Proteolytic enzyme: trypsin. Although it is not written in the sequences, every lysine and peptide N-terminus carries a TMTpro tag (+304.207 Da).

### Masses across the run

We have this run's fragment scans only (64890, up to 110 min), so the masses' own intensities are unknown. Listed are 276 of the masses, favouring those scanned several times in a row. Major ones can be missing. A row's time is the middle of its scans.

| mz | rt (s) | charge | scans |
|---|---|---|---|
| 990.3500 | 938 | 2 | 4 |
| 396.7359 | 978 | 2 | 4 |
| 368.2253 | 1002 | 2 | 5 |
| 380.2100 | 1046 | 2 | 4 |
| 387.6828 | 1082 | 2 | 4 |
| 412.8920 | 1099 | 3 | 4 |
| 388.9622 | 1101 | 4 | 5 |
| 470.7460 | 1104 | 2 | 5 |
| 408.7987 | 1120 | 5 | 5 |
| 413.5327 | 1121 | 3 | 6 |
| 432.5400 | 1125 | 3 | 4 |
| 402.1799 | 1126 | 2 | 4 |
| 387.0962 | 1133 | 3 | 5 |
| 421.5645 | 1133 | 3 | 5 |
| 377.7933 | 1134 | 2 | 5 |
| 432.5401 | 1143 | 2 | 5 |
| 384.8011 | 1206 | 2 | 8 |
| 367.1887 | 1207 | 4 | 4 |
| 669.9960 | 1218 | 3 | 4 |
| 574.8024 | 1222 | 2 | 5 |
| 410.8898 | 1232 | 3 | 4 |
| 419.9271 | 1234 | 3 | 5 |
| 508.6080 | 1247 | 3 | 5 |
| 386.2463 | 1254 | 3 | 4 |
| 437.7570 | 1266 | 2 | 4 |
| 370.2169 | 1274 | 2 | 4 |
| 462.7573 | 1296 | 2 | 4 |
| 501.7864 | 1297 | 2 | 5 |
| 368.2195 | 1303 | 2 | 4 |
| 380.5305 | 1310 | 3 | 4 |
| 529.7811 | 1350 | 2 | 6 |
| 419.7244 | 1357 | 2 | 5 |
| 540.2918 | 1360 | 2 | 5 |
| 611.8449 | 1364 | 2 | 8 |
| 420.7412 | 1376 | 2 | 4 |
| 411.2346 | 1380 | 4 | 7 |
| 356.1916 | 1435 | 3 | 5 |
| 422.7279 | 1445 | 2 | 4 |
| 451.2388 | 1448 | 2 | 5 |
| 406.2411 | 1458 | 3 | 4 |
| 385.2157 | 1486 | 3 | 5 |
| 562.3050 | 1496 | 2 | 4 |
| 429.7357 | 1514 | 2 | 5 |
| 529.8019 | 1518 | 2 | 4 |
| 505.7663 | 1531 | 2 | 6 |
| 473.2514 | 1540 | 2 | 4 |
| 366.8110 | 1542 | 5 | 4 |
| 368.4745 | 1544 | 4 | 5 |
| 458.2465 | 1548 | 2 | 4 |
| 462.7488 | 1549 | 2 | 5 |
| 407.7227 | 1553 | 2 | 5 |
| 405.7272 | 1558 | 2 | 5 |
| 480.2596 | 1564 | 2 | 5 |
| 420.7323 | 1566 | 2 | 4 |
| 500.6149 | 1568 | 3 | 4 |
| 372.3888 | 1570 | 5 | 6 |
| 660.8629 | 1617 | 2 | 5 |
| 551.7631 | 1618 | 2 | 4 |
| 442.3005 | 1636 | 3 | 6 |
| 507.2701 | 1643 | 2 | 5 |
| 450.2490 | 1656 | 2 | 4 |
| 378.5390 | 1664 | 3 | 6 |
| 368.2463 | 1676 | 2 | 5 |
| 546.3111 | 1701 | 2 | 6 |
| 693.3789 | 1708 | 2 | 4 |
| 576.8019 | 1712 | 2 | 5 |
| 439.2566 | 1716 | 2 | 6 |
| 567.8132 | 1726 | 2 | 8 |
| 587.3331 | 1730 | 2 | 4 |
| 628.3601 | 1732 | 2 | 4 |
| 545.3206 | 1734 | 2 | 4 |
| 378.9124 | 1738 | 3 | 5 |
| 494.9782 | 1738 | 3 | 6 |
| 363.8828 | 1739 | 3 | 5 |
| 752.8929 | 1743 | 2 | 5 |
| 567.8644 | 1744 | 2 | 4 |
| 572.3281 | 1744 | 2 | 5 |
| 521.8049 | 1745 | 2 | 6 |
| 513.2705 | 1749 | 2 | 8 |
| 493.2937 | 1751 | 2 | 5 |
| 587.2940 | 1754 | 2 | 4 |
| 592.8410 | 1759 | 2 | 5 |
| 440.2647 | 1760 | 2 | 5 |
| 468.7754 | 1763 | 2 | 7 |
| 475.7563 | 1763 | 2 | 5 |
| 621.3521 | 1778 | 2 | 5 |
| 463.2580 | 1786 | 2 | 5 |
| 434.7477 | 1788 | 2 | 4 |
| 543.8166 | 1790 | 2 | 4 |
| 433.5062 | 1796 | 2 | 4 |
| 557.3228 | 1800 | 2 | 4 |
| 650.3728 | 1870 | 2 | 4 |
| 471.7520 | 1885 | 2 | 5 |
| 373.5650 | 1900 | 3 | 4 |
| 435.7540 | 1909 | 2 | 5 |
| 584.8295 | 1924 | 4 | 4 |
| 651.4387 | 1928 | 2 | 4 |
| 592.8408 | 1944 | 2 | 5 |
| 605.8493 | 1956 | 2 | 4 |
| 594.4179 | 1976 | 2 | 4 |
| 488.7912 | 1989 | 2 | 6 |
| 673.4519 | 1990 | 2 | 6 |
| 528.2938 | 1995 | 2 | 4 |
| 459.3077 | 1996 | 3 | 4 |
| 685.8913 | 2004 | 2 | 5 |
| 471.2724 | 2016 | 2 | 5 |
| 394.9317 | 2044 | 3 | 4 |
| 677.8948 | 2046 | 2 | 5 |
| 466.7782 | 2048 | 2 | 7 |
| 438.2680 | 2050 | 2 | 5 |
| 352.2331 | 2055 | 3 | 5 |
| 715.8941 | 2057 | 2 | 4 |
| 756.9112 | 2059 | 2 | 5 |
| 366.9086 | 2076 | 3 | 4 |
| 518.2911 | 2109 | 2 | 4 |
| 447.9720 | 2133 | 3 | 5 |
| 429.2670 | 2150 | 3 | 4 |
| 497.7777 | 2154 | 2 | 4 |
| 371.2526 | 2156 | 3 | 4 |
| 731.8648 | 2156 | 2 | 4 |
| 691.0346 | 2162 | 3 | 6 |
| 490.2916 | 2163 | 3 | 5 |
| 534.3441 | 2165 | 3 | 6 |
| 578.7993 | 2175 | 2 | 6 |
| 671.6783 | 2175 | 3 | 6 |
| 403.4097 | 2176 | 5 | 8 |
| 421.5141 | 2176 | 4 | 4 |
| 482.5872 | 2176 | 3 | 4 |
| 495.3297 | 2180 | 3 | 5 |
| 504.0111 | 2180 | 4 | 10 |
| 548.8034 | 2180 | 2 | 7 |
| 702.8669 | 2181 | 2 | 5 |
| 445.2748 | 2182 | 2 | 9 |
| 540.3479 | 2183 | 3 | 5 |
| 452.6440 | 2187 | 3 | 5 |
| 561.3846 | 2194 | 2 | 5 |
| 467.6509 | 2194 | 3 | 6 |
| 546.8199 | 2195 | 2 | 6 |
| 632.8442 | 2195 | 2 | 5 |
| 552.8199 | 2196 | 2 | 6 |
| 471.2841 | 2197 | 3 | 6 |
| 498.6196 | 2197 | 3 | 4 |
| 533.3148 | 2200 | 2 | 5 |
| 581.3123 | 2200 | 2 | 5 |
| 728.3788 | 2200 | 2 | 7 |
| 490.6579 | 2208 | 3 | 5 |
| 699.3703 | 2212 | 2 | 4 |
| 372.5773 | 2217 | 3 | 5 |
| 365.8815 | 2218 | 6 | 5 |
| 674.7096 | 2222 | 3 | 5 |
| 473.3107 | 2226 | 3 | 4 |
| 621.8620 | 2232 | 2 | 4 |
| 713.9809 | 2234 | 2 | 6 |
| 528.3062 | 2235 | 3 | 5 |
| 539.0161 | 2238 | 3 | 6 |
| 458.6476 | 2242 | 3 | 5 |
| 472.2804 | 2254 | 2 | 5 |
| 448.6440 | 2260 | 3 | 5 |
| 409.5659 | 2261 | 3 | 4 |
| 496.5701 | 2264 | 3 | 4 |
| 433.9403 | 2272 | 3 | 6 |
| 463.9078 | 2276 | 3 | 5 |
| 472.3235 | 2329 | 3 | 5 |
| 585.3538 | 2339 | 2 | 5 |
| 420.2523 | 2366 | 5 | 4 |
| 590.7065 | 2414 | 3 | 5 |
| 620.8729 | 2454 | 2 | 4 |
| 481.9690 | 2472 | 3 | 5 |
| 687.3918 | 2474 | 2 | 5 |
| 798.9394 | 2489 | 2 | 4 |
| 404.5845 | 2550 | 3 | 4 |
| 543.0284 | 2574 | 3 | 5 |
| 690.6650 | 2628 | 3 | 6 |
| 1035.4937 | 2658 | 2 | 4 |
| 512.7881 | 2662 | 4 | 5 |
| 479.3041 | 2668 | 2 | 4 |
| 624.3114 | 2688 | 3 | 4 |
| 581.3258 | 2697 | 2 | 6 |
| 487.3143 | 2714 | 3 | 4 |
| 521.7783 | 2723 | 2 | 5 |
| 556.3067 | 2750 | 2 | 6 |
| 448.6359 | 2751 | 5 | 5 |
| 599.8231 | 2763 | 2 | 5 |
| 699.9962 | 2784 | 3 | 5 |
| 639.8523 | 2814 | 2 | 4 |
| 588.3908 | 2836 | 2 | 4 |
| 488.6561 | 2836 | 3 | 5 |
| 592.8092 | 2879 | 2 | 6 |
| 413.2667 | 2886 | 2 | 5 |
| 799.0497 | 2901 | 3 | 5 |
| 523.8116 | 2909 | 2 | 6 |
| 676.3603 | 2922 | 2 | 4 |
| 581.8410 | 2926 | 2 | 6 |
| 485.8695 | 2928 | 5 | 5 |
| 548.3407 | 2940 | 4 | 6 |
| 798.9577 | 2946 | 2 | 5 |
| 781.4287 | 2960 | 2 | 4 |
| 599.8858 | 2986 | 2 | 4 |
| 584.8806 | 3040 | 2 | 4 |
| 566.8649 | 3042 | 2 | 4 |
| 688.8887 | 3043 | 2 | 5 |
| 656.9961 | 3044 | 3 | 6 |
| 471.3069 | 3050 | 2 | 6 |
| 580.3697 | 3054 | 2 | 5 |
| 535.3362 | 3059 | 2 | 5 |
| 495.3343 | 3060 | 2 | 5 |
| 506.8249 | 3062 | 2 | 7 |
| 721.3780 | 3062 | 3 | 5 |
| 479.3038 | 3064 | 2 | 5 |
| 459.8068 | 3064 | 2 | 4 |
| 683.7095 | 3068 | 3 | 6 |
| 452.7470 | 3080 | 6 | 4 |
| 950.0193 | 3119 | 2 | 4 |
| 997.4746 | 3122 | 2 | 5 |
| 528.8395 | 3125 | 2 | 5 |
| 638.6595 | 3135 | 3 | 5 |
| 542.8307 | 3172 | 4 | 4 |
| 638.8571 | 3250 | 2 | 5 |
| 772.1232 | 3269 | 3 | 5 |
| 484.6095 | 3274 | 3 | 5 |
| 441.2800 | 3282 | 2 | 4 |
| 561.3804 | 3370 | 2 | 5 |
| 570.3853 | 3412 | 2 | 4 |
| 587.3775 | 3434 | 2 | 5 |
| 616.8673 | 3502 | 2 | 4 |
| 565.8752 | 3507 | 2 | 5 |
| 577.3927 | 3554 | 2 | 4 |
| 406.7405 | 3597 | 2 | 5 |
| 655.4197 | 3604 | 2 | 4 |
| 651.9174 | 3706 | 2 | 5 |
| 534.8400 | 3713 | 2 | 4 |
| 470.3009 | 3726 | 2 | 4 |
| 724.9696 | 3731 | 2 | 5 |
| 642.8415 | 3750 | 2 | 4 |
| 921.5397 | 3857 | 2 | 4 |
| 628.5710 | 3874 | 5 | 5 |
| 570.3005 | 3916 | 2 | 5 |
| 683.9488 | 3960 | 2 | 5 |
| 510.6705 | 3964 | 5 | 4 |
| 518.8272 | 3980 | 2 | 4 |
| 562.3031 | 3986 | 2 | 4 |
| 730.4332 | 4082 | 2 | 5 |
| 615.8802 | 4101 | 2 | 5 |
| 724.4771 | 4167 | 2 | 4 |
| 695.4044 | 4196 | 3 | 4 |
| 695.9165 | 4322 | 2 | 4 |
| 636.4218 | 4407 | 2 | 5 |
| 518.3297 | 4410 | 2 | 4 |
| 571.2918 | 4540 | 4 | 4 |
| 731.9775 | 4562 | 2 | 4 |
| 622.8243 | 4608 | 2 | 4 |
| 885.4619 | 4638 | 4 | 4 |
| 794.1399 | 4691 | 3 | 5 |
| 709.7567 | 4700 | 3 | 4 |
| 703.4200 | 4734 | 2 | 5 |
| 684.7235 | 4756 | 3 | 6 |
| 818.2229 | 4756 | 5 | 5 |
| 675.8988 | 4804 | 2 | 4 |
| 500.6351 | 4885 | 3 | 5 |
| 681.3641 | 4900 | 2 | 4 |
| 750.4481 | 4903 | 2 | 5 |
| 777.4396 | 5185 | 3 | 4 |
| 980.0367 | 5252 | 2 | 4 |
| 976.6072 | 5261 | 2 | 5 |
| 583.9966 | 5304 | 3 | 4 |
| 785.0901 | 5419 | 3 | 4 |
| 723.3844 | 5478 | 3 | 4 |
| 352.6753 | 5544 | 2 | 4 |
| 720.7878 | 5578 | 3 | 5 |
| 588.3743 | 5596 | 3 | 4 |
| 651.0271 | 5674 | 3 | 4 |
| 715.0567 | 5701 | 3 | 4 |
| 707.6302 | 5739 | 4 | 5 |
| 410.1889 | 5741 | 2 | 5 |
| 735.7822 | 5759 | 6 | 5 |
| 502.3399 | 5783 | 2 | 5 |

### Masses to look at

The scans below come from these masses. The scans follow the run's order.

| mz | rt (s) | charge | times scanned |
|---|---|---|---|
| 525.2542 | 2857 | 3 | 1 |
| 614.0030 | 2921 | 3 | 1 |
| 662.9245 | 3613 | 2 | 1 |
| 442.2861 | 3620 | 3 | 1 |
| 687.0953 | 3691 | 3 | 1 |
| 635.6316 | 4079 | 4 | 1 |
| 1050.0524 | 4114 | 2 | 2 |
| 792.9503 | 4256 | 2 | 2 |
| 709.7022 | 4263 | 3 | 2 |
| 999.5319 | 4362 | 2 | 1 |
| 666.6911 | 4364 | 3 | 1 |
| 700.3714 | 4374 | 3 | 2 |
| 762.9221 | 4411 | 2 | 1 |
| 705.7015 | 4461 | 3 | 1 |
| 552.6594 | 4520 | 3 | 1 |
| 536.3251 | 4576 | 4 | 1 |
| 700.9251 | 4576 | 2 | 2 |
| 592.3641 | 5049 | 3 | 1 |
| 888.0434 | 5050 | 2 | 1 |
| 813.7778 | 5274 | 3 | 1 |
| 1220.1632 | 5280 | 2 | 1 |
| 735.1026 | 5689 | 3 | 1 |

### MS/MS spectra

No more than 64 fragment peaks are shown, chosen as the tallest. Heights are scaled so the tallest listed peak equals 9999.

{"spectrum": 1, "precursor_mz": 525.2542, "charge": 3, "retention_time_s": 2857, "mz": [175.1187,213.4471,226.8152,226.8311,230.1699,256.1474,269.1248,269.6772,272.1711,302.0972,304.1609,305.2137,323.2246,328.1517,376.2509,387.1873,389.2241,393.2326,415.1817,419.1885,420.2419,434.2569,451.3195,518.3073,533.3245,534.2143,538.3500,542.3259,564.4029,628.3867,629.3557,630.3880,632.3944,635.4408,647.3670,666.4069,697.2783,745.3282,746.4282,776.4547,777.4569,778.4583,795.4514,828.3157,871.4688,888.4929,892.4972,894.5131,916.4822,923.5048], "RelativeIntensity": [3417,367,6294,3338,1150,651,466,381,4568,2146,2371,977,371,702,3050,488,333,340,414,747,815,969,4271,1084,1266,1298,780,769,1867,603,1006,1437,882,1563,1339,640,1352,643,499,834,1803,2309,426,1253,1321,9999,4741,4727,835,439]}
Proposed peptides:
* APSSVMYDDER	0.99
Peaks accounted for:
y1 175.1187
y2 304.1609
tag ion 305.2137
b1 376.2509
y3 419.1885
y4 534.2143
b3-H2O 542.3259
b4-H2O 629.3557
b4 647.3670
y5 697.2783
b5 746.4282
y6 828.3157

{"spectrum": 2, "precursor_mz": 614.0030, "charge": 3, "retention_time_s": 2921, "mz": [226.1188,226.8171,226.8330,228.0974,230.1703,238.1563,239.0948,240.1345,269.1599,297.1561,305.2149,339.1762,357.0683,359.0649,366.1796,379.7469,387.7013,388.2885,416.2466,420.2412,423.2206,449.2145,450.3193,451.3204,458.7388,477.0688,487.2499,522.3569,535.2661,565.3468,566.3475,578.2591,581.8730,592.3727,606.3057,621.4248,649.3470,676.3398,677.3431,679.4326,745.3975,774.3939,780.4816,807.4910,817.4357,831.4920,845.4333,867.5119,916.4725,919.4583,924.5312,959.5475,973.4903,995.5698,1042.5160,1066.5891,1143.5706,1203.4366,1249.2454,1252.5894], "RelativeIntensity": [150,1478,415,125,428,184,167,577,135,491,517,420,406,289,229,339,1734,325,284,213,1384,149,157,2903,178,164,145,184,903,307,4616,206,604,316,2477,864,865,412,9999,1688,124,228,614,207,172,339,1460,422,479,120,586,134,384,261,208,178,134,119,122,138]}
Proposed peptides:
* DDAAPAAGSTLDK	0.99
Peaks accounted for:
int. AAP 240.1345
int. PAAG 297.1561
tag ion 305.2149
b1 420.2412
y1 451.3204
b2 535.2661
y2 566.3475
b3 606.3057
a4 649.3470
b4 677.3431
y3 679.4326
b5 774.3939
y4 780.4816
a6 817.4357
b6 845.4333
y5 867.5119
b7 916.4725
y6 924.5312
b8 973.4903
y7 995.5698
b9-H2O 1042.5160
b10-H2O 1143.5706

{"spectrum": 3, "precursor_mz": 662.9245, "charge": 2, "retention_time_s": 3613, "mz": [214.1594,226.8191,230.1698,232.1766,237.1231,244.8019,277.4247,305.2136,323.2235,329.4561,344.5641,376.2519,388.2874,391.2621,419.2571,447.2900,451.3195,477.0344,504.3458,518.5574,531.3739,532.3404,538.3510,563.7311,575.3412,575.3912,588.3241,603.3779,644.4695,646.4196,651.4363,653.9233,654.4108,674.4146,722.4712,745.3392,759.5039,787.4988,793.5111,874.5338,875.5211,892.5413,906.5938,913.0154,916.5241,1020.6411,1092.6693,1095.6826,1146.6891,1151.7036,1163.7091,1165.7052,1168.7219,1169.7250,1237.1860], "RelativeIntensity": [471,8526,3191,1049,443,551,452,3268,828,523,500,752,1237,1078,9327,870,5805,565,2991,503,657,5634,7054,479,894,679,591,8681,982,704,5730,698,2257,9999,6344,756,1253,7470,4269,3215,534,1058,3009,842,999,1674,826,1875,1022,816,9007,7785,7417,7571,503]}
Proposed peptides:
* NLAALSK	0.99
Peaks accounted for:
tag ion 305.2136
a1 391.2621
b1 419.2571
y1 451.3195
a2 504.3458
b2 532.3404
y2 538.3510
b3 603.3779
a4 646.4196
y3 651.4363
parent-H2O^2+ 653.9233
parent-NH3^2+ 654.4108
b4 674.4146
y4 722.4712
a5 759.5039
b5 787.4988
y5 793.5111
b6 874.5338
y6 906.5938

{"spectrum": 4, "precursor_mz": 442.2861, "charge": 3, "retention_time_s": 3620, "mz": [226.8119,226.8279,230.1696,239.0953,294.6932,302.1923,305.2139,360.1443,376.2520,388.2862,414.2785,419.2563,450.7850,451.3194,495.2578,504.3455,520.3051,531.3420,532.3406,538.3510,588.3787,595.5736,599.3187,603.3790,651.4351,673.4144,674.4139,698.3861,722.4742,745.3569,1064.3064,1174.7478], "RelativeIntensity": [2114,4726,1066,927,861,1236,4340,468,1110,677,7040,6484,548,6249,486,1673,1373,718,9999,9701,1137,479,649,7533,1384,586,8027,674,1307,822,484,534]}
Same neutral mass as scan 3, in a different charge state and at about the same time. Recurring here: that scan's b1, b2, b3, b4, y1, y2, y3 and y4.
Proposed peptides:
* NLAALSK	0.99
Peaks accounted for:
tag ion 305.2139
b1 419.2563
y1 451.3194
a2 504.3455
b2 532.3406
y2 538.3510
b3 603.3790
y3 651.4351
b4 674.4139
y4 722.4742

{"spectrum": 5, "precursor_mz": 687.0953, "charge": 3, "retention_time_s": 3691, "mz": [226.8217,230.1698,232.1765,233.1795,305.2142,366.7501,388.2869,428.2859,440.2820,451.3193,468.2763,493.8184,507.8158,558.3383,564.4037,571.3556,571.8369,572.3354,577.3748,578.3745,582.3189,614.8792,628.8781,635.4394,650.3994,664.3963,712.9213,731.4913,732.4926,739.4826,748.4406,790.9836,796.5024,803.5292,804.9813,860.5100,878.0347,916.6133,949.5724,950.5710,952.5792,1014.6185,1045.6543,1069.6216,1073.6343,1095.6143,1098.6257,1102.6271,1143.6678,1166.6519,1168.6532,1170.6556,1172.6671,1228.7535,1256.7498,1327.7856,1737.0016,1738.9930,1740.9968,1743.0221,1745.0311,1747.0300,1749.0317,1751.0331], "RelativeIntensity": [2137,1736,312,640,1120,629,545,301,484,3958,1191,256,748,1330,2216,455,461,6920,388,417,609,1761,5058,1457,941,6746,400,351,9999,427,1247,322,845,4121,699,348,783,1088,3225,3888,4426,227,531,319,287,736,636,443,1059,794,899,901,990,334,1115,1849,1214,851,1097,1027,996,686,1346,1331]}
Proposed peptides:
* YNKEIAPALK	0.99
Peaks accounted for:
tag ion 305.2142
y4^2+ 366.7501
a1 440.2820
y1 451.3193
b1 468.2763
b3^2+ 507.8158
y2 564.4037
b4^2+ 572.3354
b2 582.3189
b5^2+ 628.8781
y3 635.4394
b6^2+ 664.3963
b7^2+ 712.9213
y4 732.4926
y8^2+ 739.4826
b8^2+ 748.4406
y9^2+ 796.5024
y5 803.5292
b9^2+ 804.9813
y6 916.6133
b3 1014.6185
y7 1045.6543
b4 1143.6678
a5 1228.7535
b5 1256.7498
b6 1327.7856

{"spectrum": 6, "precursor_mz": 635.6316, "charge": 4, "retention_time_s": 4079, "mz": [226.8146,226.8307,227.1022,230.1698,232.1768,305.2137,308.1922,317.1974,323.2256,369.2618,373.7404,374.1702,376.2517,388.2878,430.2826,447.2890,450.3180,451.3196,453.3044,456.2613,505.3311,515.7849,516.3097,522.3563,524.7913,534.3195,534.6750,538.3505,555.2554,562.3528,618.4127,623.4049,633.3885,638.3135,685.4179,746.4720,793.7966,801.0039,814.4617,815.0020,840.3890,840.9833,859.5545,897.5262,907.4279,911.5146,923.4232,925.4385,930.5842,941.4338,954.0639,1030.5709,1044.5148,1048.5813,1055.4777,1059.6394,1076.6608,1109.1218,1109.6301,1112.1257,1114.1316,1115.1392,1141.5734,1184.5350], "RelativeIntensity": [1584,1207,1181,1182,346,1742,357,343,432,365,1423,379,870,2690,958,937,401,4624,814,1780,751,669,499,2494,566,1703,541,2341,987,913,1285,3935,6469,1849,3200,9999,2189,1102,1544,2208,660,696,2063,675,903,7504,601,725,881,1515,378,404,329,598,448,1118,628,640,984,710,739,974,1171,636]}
Proposed peptides:
* AASVLLAEKHPEFSK	0.99
Peaks accounted for:
int. PE 227.1022
tag ion 305.2137
int. PEF 374.1702
b1 376.2517
b2 447.2890
y1 451.3196
y5^2+ 456.2613
y6-H2O^2+ 515.7849
b3-H2O 516.3097
y6^2+ 524.7913
b3 534.3195
y2 538.3505
int. EK 562.3528
b4 633.3885
y3 685.4179
b5 746.4720
y4 814.4617
b10^2+ 815.0020
y9^2+ 840.9833
b6 859.5545
y10^2+ 897.5262
y5 911.5146
y11^2+ 954.0639
y6-H2O 1030.5709
y6 1048.5813
b8 1059.6394

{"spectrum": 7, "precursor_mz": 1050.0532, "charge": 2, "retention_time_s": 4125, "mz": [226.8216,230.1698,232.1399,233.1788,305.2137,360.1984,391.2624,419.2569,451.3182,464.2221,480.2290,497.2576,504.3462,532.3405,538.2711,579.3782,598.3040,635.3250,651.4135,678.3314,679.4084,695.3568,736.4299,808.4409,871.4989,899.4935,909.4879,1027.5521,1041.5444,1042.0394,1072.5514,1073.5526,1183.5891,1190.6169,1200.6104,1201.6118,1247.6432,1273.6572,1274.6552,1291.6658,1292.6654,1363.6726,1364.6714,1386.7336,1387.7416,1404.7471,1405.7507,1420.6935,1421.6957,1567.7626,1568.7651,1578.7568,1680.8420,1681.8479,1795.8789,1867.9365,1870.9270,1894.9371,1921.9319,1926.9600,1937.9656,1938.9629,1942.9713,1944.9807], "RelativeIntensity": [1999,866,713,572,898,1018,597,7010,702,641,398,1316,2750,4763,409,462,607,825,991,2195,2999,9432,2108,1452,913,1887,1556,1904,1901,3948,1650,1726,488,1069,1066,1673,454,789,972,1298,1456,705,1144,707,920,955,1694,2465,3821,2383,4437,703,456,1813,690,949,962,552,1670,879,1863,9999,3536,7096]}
Proposed peptides:
* NIFGYQYTIPTHQGR	0.99
Peaks accounted for:
y2 232.1399
tag ion 305.2137
y3 360.1984
a1 391.2624
b1 419.2569
int. PTHQ 464.2221
y4-NH3 480.2290
y4 497.2576
a2 504.3462
b2 532.3405
y5 598.3040
a3 651.4135
y6-NH3 678.3314
b3 679.4084
y6 695.3568
b4 736.4299
y7 808.4409
a5 871.4989
b5 899.4935
y8 909.4879
b6 1027.5521
parent-NH3^2+ 1041.5444
parent-NH3^2+ 13C 1042.0394
y9 1072.5514
y9 13C 1073.5526
y10-NH3 1183.5891
b7 1190.6169
y10 1200.6104
b8-H2O 1273.6572
b8-H2O 13C 1274.6552
b8 1291.6658
b8 13C 1292.6654
y11 1363.6726
y11 13C 1364.6714
b9-H2O 1386.7336
b9-H2O 13C 1387.7416
b9 1404.7471
y12 1420.6935
y12 13C 1421.6957
y13 1567.7626
y13 13C 1568.7651
y14 1680.8420

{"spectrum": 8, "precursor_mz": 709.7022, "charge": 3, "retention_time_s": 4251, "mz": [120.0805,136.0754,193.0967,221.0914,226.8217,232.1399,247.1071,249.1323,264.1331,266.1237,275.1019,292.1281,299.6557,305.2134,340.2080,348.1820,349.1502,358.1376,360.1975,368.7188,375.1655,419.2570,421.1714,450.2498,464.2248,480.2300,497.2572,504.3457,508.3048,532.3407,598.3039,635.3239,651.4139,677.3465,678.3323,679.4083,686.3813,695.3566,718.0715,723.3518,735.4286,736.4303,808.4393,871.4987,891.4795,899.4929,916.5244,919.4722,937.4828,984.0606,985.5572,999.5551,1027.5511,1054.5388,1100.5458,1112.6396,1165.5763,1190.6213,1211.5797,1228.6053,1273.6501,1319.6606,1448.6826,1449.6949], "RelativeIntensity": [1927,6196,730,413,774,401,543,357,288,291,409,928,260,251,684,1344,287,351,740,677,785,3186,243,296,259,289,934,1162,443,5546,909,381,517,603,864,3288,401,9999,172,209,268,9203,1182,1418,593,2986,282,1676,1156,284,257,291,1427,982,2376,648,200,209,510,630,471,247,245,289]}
Against scan 7, the neutral mass is about 27.99 Da heavier. The peaks in common include that scan's b6, b7, y2, y3, y4, y5, y6 and y7. Moved by the same mass: scan 7's b8 to 1319.6606, y8 to 937.4828, y9 to 1100.5458, y10 to 1228.6053, y12 to 1448.6826.
Proposed peptides:
* NIFGYQYT(fo)IPTHQGR	0.90
Peaks accounted for:
immonium F 120.0805
immonium Y 136.0754
int. GY-CO 193.0967
int. GY 221.0914
y2 232.1399
y4^2+ 249.1323
int. YQ-CO 264.1331
int. HQ 266.1237
int. YQ 292.1281
y5^2+ 299.6557
tag ion 305.2134
y6^2+ 348.1820
int. GYQ 349.1502
y3 360.1975
b1 419.2570
int. QYT(fo) 421.1714
int. PTHQ 464.2248
y4-NH3 480.2300
y4 497.2572
a2 504.3457
b2 532.3407
y5 598.3039
a3 651.4139
y6-H2O 677.3465
y6-NH3 678.3323
b3 679.4083
y6 695.3566
b4 736.4303
y7 808.4393
a5 871.4987
b5 899.4929
y8-H2O 919.4722
y8 937.4828
a6 999.5551
b6 1027.5511
y9 1100.5458
b7 1190.6213
y10-NH3 1211.5797
y10 1228.6053
b8 1319.6606
y12 1448.6826
y12 13C 1449.6949

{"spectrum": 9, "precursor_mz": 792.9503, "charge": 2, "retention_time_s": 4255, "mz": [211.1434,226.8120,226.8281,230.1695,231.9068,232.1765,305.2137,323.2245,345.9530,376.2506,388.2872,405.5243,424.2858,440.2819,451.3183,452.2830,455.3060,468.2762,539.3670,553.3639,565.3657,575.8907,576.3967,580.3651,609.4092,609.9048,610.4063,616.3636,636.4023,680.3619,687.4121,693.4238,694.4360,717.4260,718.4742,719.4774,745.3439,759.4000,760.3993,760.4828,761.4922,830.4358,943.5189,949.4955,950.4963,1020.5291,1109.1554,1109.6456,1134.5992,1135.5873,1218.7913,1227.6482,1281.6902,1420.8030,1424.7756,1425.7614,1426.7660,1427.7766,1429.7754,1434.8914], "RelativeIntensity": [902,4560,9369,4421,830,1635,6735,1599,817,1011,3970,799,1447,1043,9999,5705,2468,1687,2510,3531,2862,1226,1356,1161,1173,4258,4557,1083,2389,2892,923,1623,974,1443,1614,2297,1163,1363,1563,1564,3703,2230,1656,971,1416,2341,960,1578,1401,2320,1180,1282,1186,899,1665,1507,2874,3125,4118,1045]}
Proposed peptides:
* FIAGYYDK	0.98
Peaks accounted for:
tag ion 305.2137
a1 424.2858
y1 451.3183
b1 452.2830
b2 565.3657
b3 636.4023
b4 693.4238
y5 949.4955
y6 1020.5291
Likely interfering peptide: YSGFALPADKPAVK (3+), giving y4 718.4742, b4 759.4000, b5 830.4358, b6 943.5189

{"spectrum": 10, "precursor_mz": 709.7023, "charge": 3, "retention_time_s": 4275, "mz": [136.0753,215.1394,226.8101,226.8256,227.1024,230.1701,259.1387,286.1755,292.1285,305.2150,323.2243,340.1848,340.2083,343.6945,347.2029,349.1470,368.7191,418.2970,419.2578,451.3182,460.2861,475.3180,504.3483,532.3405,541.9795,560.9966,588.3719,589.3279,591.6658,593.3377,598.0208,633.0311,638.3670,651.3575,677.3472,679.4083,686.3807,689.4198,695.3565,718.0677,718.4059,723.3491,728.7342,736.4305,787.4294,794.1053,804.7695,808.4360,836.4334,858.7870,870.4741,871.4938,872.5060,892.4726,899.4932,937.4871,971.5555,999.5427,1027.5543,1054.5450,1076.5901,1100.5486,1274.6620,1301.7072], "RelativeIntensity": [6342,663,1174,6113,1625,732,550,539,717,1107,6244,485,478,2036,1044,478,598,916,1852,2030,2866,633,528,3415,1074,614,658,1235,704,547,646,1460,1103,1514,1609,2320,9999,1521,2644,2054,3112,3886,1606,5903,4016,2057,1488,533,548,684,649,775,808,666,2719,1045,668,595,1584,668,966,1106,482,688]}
The same precursor as scan 8 and at about the same time. Recurring here: that scan's b3, b4, b5, b6, y6, y7, y8 and y9.
Proposed peptides:
* NIFGYQYT(fo)IPTHQGR	0.55
* NIFGYQYTIPT(fo)HQGR	0.25
Localization is not certain.
Fragments explained for the leading candidate:
immonium Y 136.0753
tag ion 305.2150
int. T(fo)IP 340.1848
b1 419.2578
a2 504.3483
b2 532.3405
y6-H2O 677.3472
b3 679.4083
y6 695.3565
b4 736.4305
y7 808.4360
a5 871.4938
b5 899.4932
y8 937.4871
b6 1027.5543
y9 1100.5486

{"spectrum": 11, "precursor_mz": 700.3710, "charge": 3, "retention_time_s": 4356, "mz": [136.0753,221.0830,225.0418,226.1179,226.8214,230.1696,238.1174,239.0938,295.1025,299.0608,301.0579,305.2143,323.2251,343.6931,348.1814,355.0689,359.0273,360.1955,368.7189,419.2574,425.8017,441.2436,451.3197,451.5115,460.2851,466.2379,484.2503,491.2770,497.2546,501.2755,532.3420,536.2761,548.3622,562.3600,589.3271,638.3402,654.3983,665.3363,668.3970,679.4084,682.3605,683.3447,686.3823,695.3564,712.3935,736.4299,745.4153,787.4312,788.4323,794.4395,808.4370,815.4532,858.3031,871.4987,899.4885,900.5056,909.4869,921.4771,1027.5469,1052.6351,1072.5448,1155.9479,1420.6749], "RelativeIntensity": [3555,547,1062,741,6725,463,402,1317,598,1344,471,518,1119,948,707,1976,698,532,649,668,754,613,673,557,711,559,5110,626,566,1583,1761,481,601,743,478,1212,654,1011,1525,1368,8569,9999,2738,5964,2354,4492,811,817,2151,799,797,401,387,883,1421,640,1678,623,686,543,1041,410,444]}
The same neutral mass as scan 7, at another charge, but 4 min later. Shared peaks include that scan's b6, y3, y4, y6, y7, y8, y9 and y12.
Proposed peptides:
* NIFGYQYTIPTHQGR	0.99
Peaks accounted for:
immonium Y 136.0753
tag ion 305.2143
y6^2+ 348.1814
y3 360.1955
b1 419.2574
y4 497.2546
b2 532.3420
b3 679.4084
y6 695.3564
b4 736.4299
y7 808.4370
a5 871.4987
b5 899.4885
y8 909.4869
b6 1027.5469
y9 1072.5448
y12 1420.6749

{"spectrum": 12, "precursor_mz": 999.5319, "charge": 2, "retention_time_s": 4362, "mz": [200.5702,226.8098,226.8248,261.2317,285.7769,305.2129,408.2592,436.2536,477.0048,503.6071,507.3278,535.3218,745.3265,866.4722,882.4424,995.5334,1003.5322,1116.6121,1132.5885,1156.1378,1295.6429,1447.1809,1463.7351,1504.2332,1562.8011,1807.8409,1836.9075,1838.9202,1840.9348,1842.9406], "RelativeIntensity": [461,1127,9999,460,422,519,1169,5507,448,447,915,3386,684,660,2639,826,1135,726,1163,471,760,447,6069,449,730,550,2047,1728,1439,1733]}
Proposed peptides:
* MVPAYHLPQAYTFR	0.90
Peaks accounted for:
tag ion 305.2129
a1 408.2592
b1 436.2536
a2 507.3278
b2 535.3218
b5 866.4722
y7 882.4424
y8 995.5334
b6 1003.5322
b7 1116.6121
y9 1132.5885
y10 1295.6429
y12 1463.7351
y13 1562.8011

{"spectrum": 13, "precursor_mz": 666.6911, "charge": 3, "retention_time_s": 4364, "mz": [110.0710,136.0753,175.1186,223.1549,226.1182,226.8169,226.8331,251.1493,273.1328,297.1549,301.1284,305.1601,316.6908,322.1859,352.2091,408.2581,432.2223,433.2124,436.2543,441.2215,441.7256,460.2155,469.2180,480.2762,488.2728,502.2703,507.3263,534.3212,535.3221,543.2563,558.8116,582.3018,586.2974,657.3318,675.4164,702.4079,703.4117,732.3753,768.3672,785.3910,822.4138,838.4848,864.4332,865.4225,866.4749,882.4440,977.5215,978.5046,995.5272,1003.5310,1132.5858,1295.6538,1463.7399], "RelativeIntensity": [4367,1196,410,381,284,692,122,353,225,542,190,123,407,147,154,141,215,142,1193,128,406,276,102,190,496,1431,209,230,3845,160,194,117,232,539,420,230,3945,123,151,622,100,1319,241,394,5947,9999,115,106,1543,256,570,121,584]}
Same neutral mass as scan 12, in a different charge state and at about the same time. The peaks in common include scan 12's b2, b5, b6, y7, y8, y9, y10 and y12.
Proposed peptides:
* MVPAYHLPQAYTFR	0.99
Peaks accounted for:
immonium H 110.0710
immonium Y 136.0753
y1 175.1186
int. HL-CO 223.1549
int. PQ 226.1182
int. HL 251.1493
int. YH-CO 273.1328
int. PQA 297.1549
int. YH 301.1284
y2-NH3 305.1601
y2 322.1859
a1 408.2581
y7-NH3^2+ 433.2124
b1 436.2543
y7^2+ 441.7256
int. PQAY 460.2155
int. PAYH 469.2180
b6^2+ 502.2703
a2 507.3263
b2 535.3221
b7^2+ 558.8116
int. PAYHL 582.3018
y4 586.2974
y5 657.3318
a4 675.4164
b4 703.4117
y12^2+ 732.3753
y6-NH3 768.3672
y6 785.3910
a5 838.4848
y7-H2O 864.4332
y7-NH3 865.4225
b5 866.4749
y7 882.4440
y8-H2O 977.5215
y8-NH3 978.5046
y8 995.5272
b6 1003.5310
y9 1132.5858
y10 1295.6538
y12 1463.7399

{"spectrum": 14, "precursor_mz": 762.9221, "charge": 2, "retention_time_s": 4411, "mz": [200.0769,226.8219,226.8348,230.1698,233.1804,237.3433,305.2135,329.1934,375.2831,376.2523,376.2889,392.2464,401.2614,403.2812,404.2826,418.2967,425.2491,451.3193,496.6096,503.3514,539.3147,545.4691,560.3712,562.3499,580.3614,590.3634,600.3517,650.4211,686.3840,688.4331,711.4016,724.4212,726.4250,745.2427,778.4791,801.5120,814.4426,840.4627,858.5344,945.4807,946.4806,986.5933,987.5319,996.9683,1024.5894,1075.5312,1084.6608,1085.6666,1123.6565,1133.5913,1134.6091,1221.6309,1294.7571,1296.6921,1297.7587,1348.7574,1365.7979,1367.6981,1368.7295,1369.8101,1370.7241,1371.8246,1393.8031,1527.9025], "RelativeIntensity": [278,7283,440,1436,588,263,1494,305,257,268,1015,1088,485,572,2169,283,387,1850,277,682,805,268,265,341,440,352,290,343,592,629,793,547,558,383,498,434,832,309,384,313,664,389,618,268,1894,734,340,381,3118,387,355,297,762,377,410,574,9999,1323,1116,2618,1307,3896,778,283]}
Proposed peptides:
* SFFQMEK	0.90
Peaks accounted for:
tag ion 305.2135
b1 392.2464
y1 451.3193
b2 539.3147
y2-H2O 562.3499
y2 580.3614
b3 686.3840
y3 711.4016
b4 814.4426
b5 945.4807
y6 1133.5913

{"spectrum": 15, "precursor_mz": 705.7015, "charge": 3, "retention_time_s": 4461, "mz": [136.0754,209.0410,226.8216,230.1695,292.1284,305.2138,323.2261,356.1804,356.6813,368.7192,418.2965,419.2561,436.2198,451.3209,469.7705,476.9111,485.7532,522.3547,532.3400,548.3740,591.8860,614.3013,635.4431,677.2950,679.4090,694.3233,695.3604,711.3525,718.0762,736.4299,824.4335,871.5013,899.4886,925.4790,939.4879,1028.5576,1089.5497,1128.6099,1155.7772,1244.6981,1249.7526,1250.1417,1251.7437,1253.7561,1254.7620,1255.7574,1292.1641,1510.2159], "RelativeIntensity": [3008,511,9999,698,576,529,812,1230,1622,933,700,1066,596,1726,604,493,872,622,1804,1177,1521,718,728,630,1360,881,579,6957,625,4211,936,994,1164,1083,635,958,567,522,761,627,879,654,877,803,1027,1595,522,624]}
Against scan 7, this peptide measures about 15.99 Da heavier. Shared peaks include that scan's b1, b2, b3, b4 and b5. Shifted by that mass: scan 7's y5 to 614.3013, y6 to 711.3525, y7 to 824.4335, y8 to 925.4790.
Proposed peptides:
* NIFGYQYTIPTH(ox)QGR	0.70
Peaks accounted for:
immonium Y 136.0754
tag ion 305.2138
y6^2+ 356.1804
b1 419.2561
b2 532.3400
y5 614.3013
b3 679.4090
y6-NH3 694.3233
y6 711.3525
b4 736.4299
y7 824.4335
a5 871.5013
b5 899.4886
y8 925.4790

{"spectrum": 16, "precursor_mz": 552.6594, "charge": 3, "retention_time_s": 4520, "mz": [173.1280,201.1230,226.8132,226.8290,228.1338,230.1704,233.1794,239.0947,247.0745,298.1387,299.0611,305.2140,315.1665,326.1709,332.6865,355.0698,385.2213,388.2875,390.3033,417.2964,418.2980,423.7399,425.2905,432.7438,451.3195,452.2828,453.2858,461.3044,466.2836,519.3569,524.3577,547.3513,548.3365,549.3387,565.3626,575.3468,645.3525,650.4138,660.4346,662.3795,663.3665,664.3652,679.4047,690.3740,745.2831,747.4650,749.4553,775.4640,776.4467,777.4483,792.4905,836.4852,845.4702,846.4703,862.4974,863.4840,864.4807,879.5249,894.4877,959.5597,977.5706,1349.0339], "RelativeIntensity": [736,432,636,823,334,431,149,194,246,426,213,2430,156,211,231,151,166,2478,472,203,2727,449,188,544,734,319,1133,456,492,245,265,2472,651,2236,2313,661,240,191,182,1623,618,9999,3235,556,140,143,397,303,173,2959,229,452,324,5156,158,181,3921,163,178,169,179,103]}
Proposed peptides:
* LMDLSINKN	0.99
Peaks accounted for:
int. LS-CO 173.1280
int. LS 201.1230
int. IN 228.1338
int. MD 247.0745
tag ion 305.2140
int. SIN 315.1665
a1 390.3033
b1 418.2980
y2-H2O 547.3513
y2-NH3 548.3365
b2 549.3387
y2 565.3626
int. INK 660.4346
y3-NH3 662.3795
b3 664.3652
y3 679.4047
int. SINK 747.4650
a4 749.4553
y4-NH3 775.4640
b4 777.4483
y4 792.4905
a5 836.4852
b5-H2O 846.4703
y5-NH3 862.4974
b5 864.4807
y5 879.5249
b6-H2O 959.5597
b6 977.5706

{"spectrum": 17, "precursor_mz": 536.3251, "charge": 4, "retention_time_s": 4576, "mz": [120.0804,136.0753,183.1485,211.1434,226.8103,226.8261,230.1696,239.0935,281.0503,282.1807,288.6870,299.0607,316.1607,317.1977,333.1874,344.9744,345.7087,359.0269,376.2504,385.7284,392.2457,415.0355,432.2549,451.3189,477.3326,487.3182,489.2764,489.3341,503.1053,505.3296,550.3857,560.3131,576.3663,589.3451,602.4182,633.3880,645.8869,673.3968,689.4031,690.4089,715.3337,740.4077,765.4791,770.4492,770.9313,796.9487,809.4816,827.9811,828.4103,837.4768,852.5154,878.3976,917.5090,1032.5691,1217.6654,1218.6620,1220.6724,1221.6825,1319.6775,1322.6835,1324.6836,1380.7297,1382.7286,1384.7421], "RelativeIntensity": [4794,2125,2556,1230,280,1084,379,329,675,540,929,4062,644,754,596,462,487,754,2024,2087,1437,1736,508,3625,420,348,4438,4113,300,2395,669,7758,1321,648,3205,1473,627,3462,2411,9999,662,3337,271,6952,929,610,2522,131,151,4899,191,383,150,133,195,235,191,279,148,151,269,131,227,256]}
Proposed peptides:
* ALLYSINREDLVK	0.99
Peaks accounted for:
immonium Y 136.0753
b1 376.2504
y1 451.3189
b2 489.3341
y2 550.3857
y7^2+ 589.3451
b3 602.4182
y8^2+ 645.8869
y9^2+ 689.4031
b10^2+ 740.4077
b4 765.4791
y10^2+ 770.9313
b11^2+ 796.9487
b12-H2O^2+ 837.4768
b5 852.5154

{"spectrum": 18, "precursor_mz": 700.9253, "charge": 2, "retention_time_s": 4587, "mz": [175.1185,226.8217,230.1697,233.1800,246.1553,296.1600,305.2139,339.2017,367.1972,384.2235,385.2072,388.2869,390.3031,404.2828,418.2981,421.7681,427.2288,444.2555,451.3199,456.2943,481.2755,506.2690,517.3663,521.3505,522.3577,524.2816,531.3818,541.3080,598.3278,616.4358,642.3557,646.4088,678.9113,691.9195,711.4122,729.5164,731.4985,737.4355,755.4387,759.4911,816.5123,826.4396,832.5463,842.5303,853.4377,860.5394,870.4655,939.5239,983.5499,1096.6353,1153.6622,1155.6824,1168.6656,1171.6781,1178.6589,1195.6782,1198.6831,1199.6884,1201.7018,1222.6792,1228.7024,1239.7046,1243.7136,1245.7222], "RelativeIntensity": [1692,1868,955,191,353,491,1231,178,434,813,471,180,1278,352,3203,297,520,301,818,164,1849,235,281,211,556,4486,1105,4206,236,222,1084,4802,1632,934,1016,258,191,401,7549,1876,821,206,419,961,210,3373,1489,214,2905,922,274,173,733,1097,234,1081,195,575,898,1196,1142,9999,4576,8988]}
Proposed peptides:
* LLDLTPPTAR	0.99
Peaks accounted for:
y1 175.1185
y2 246.1553
int. TPP 296.1600
tag ion 305.2139
int. PPTA 367.1972
a1 390.3031
b1 418.2981
y4-NH3 427.2288
y4 444.2555
y5-NH3 524.2816
b2 531.3818
y5 541.3080
y6 642.3557
b3 646.4088
parent-H2O^2+ 691.9195
a4 731.4985
y7-H2O 737.4355
y7 755.4387
b4 759.4911
a5 832.5463
b5-H2O 842.5303
y8-NH3 853.4377
b5 860.5394
y8 870.4655
y9 983.5499
b8 1155.6824

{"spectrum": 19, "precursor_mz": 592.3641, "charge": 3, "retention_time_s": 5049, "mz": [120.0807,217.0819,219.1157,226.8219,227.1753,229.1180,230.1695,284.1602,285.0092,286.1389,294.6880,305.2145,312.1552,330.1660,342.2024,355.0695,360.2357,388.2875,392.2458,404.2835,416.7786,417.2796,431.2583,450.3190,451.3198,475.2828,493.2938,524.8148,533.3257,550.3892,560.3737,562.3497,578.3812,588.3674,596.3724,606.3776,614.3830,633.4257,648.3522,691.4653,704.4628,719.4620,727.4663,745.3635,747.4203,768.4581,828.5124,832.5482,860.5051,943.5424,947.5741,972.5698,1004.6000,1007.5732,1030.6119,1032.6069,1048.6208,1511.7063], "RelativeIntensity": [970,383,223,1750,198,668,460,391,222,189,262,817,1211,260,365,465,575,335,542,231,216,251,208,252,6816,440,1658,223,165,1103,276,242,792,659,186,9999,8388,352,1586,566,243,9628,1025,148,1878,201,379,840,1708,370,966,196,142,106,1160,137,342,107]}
Proposed peptides:
* STLIIDTLYK	0.99
Peaks accounted for:
int. DT 217.0819
int. LI 227.1753
int. ID 229.1180
tag ion 305.2145
int. IDT-H2O 312.1552
int. IDT 330.1660
int. IID 342.2024
b1 392.2458
y1 451.3198
b2-H2O 475.2828
b2 493.2938
a3 578.3812
b3-H2O 588.3674
y2-H2O 596.3724
b3 606.3776
y2 614.3830
a4 691.4653
b4 719.4620
y3 727.4663
y4 828.5124
b5 832.5482
y5 943.5424
b6 947.5741
b7-H2O 1030.6119
b7 1048.6208

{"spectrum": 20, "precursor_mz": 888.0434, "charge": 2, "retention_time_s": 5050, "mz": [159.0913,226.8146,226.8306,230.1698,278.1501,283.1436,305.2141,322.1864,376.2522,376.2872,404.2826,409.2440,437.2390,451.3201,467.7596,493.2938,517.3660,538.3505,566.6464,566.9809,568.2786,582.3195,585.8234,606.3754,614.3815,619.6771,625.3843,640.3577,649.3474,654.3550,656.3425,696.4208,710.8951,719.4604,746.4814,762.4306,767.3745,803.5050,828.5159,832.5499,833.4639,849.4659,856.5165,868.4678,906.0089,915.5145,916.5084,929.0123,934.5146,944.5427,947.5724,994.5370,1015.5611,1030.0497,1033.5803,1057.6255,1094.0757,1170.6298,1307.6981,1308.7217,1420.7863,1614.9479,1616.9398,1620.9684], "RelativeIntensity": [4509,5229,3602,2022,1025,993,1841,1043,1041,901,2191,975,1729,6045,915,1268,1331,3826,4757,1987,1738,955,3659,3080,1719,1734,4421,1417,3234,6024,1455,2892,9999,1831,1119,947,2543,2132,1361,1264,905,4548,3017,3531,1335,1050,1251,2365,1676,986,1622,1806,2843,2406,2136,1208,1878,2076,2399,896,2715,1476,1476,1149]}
The same neutral mass as scan 19, at another charge and at about the same time. Recurring here: that scan's b2, b3, b4, b5, b6, y1, y2 and y4.
Proposed peptides:
* STLIIDTLYK	0.90
Peaks accounted for:
tag ion 305.2141
y1 451.3201
b2 493.2938
b3 606.3754
y2 614.3815
b4 719.4604
y4 828.5159
b5 832.5499
b6 947.5724

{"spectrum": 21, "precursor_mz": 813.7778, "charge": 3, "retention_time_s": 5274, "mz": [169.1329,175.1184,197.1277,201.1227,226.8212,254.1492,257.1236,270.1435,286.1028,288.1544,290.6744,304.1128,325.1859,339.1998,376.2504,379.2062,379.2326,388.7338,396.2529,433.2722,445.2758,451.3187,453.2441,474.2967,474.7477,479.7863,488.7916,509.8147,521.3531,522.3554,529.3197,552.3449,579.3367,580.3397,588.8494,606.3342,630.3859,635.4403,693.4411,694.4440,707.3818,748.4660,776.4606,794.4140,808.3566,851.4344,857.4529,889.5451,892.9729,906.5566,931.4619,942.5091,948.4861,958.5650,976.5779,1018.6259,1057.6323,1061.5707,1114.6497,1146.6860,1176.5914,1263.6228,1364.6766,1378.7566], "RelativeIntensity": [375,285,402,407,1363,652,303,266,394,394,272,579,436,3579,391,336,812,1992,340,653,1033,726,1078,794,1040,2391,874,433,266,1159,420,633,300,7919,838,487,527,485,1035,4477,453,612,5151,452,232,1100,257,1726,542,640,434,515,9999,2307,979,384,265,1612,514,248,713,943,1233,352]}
Proposed peptides:
* AGFPVLSVTSDLPGSTGVAGFR	0.99
Peaks accounted for:
int. PV-CO 169.1329
y1 175.1184
int. PV 197.1277
int. LS 201.1227
int. SVT-H2O 270.1435
int. TSD-H2O 286.1028
int. SVT 288.1544
int. TSD 304.1128
b1 376.2504
y3 379.2062
b2 433.2722
y10^2+ 474.7477
a3 552.3449
b3 580.3397
y6 606.3342
y7 707.3818
a5 748.4660
b5 776.4606
y8 794.4140
y9 851.4344
b6 889.5451
y10-NH3 931.4619
y10 948.4861
b7-H2O 958.5650
b7 976.5779
b8-H2O 1057.6323
y11 1061.5707
y12 1176.5914
y13 1263.6228
y14 1364.6766
b11 1378.7566
Likely interfering peptide: YLIPVGAQLLVADQQEVHAGDVIAK (4+), giving y1 451.3187, y2 522.3554, y3 635.4403, b3 694.4440, y6 906.5566, b7 1018.6259, y8 1114.6497, b8 1146.6860

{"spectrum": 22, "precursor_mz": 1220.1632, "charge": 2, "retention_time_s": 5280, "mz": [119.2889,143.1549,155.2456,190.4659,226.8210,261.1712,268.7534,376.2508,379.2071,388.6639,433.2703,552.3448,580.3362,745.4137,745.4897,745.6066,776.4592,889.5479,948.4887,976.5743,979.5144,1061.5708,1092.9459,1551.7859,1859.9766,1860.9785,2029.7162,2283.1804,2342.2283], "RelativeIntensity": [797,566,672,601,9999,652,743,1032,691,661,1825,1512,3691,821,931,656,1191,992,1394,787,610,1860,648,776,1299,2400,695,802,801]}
The same neutral mass as scan 21, in a different charge state and at about the same time. The peaks in common include scan 21's b2, b3, b5, b6, b7, y3, y10 and y11.
Proposed peptides:
* AGFPVLSVTSDLPGSTGVAGFR	0.90
Peaks accounted for:
b1 376.2508
y3 379.2071
b2 433.2703
a3 552.3448
b3 580.3362
b5 776.4592
b6 889.5479
y10 948.4887
b7 976.5743
y11 1061.5708
y19 1859.9766
y19 13C 1860.9785

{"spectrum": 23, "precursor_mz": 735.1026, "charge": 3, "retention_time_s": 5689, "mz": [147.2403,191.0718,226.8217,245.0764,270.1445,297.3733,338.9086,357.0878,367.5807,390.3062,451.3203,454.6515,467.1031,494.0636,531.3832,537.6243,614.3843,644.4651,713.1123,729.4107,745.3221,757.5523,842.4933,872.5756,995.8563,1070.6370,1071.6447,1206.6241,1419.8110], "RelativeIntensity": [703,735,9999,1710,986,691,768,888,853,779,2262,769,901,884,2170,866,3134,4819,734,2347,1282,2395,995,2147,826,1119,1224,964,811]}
Proposed peptides:
* LLLLDESLSALDYK as its M+2 isotope	0.99
Peaks accounted for:
int. DE 245.0764
a1 390.3062
y1 451.3203
b2 531.3832
y2 614.3843
b3 644.4651
y3 729.4107
b4 757.5523
y4 842.4933
b5 872.5756
b7-H2O 1070.6370
b7-H2O 13C 1071.6447

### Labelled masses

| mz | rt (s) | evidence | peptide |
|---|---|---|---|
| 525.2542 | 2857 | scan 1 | APSSVMYDDER |
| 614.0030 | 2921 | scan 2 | DDAAPAAGSTLDK |
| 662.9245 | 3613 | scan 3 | NLAALSK |
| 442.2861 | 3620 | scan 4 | NLAALSK |
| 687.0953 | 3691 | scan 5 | YNKEIAPALK |
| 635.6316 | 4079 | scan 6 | AASVLLAEKHPEFSK |
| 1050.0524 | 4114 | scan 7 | NIFGYQYTIPTHQGR |
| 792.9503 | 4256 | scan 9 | FIAGYYDK |
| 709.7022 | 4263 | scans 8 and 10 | NIFGYQYT(fo)IPTHQGR |
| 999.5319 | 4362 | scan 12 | MVPAYHLPQAYTFR |
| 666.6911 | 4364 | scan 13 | MVPAYHLPQAYTFR |
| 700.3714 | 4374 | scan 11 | NIFGYQYTIPTHQGR |
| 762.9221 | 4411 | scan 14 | SFFQMEK |
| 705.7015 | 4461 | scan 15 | NIFGYQYTIPTH(ox)QGR (uncertain) |
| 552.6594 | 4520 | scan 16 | LMDLSINKN |
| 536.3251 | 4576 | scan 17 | ALLYSINREDLVK |
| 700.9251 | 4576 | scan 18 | LLDLTPPTAR |
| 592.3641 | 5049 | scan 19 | STLIIDTLYK |
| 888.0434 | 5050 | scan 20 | STLIIDTLYK |
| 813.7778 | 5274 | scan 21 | AGFPVLSVTSDLPGSTGVAGFR |
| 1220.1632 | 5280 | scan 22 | AGFPVLSVTSDLPGSTGVAGFR |
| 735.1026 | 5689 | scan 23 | LLLLDESLSALDYK as its M+2 isotope |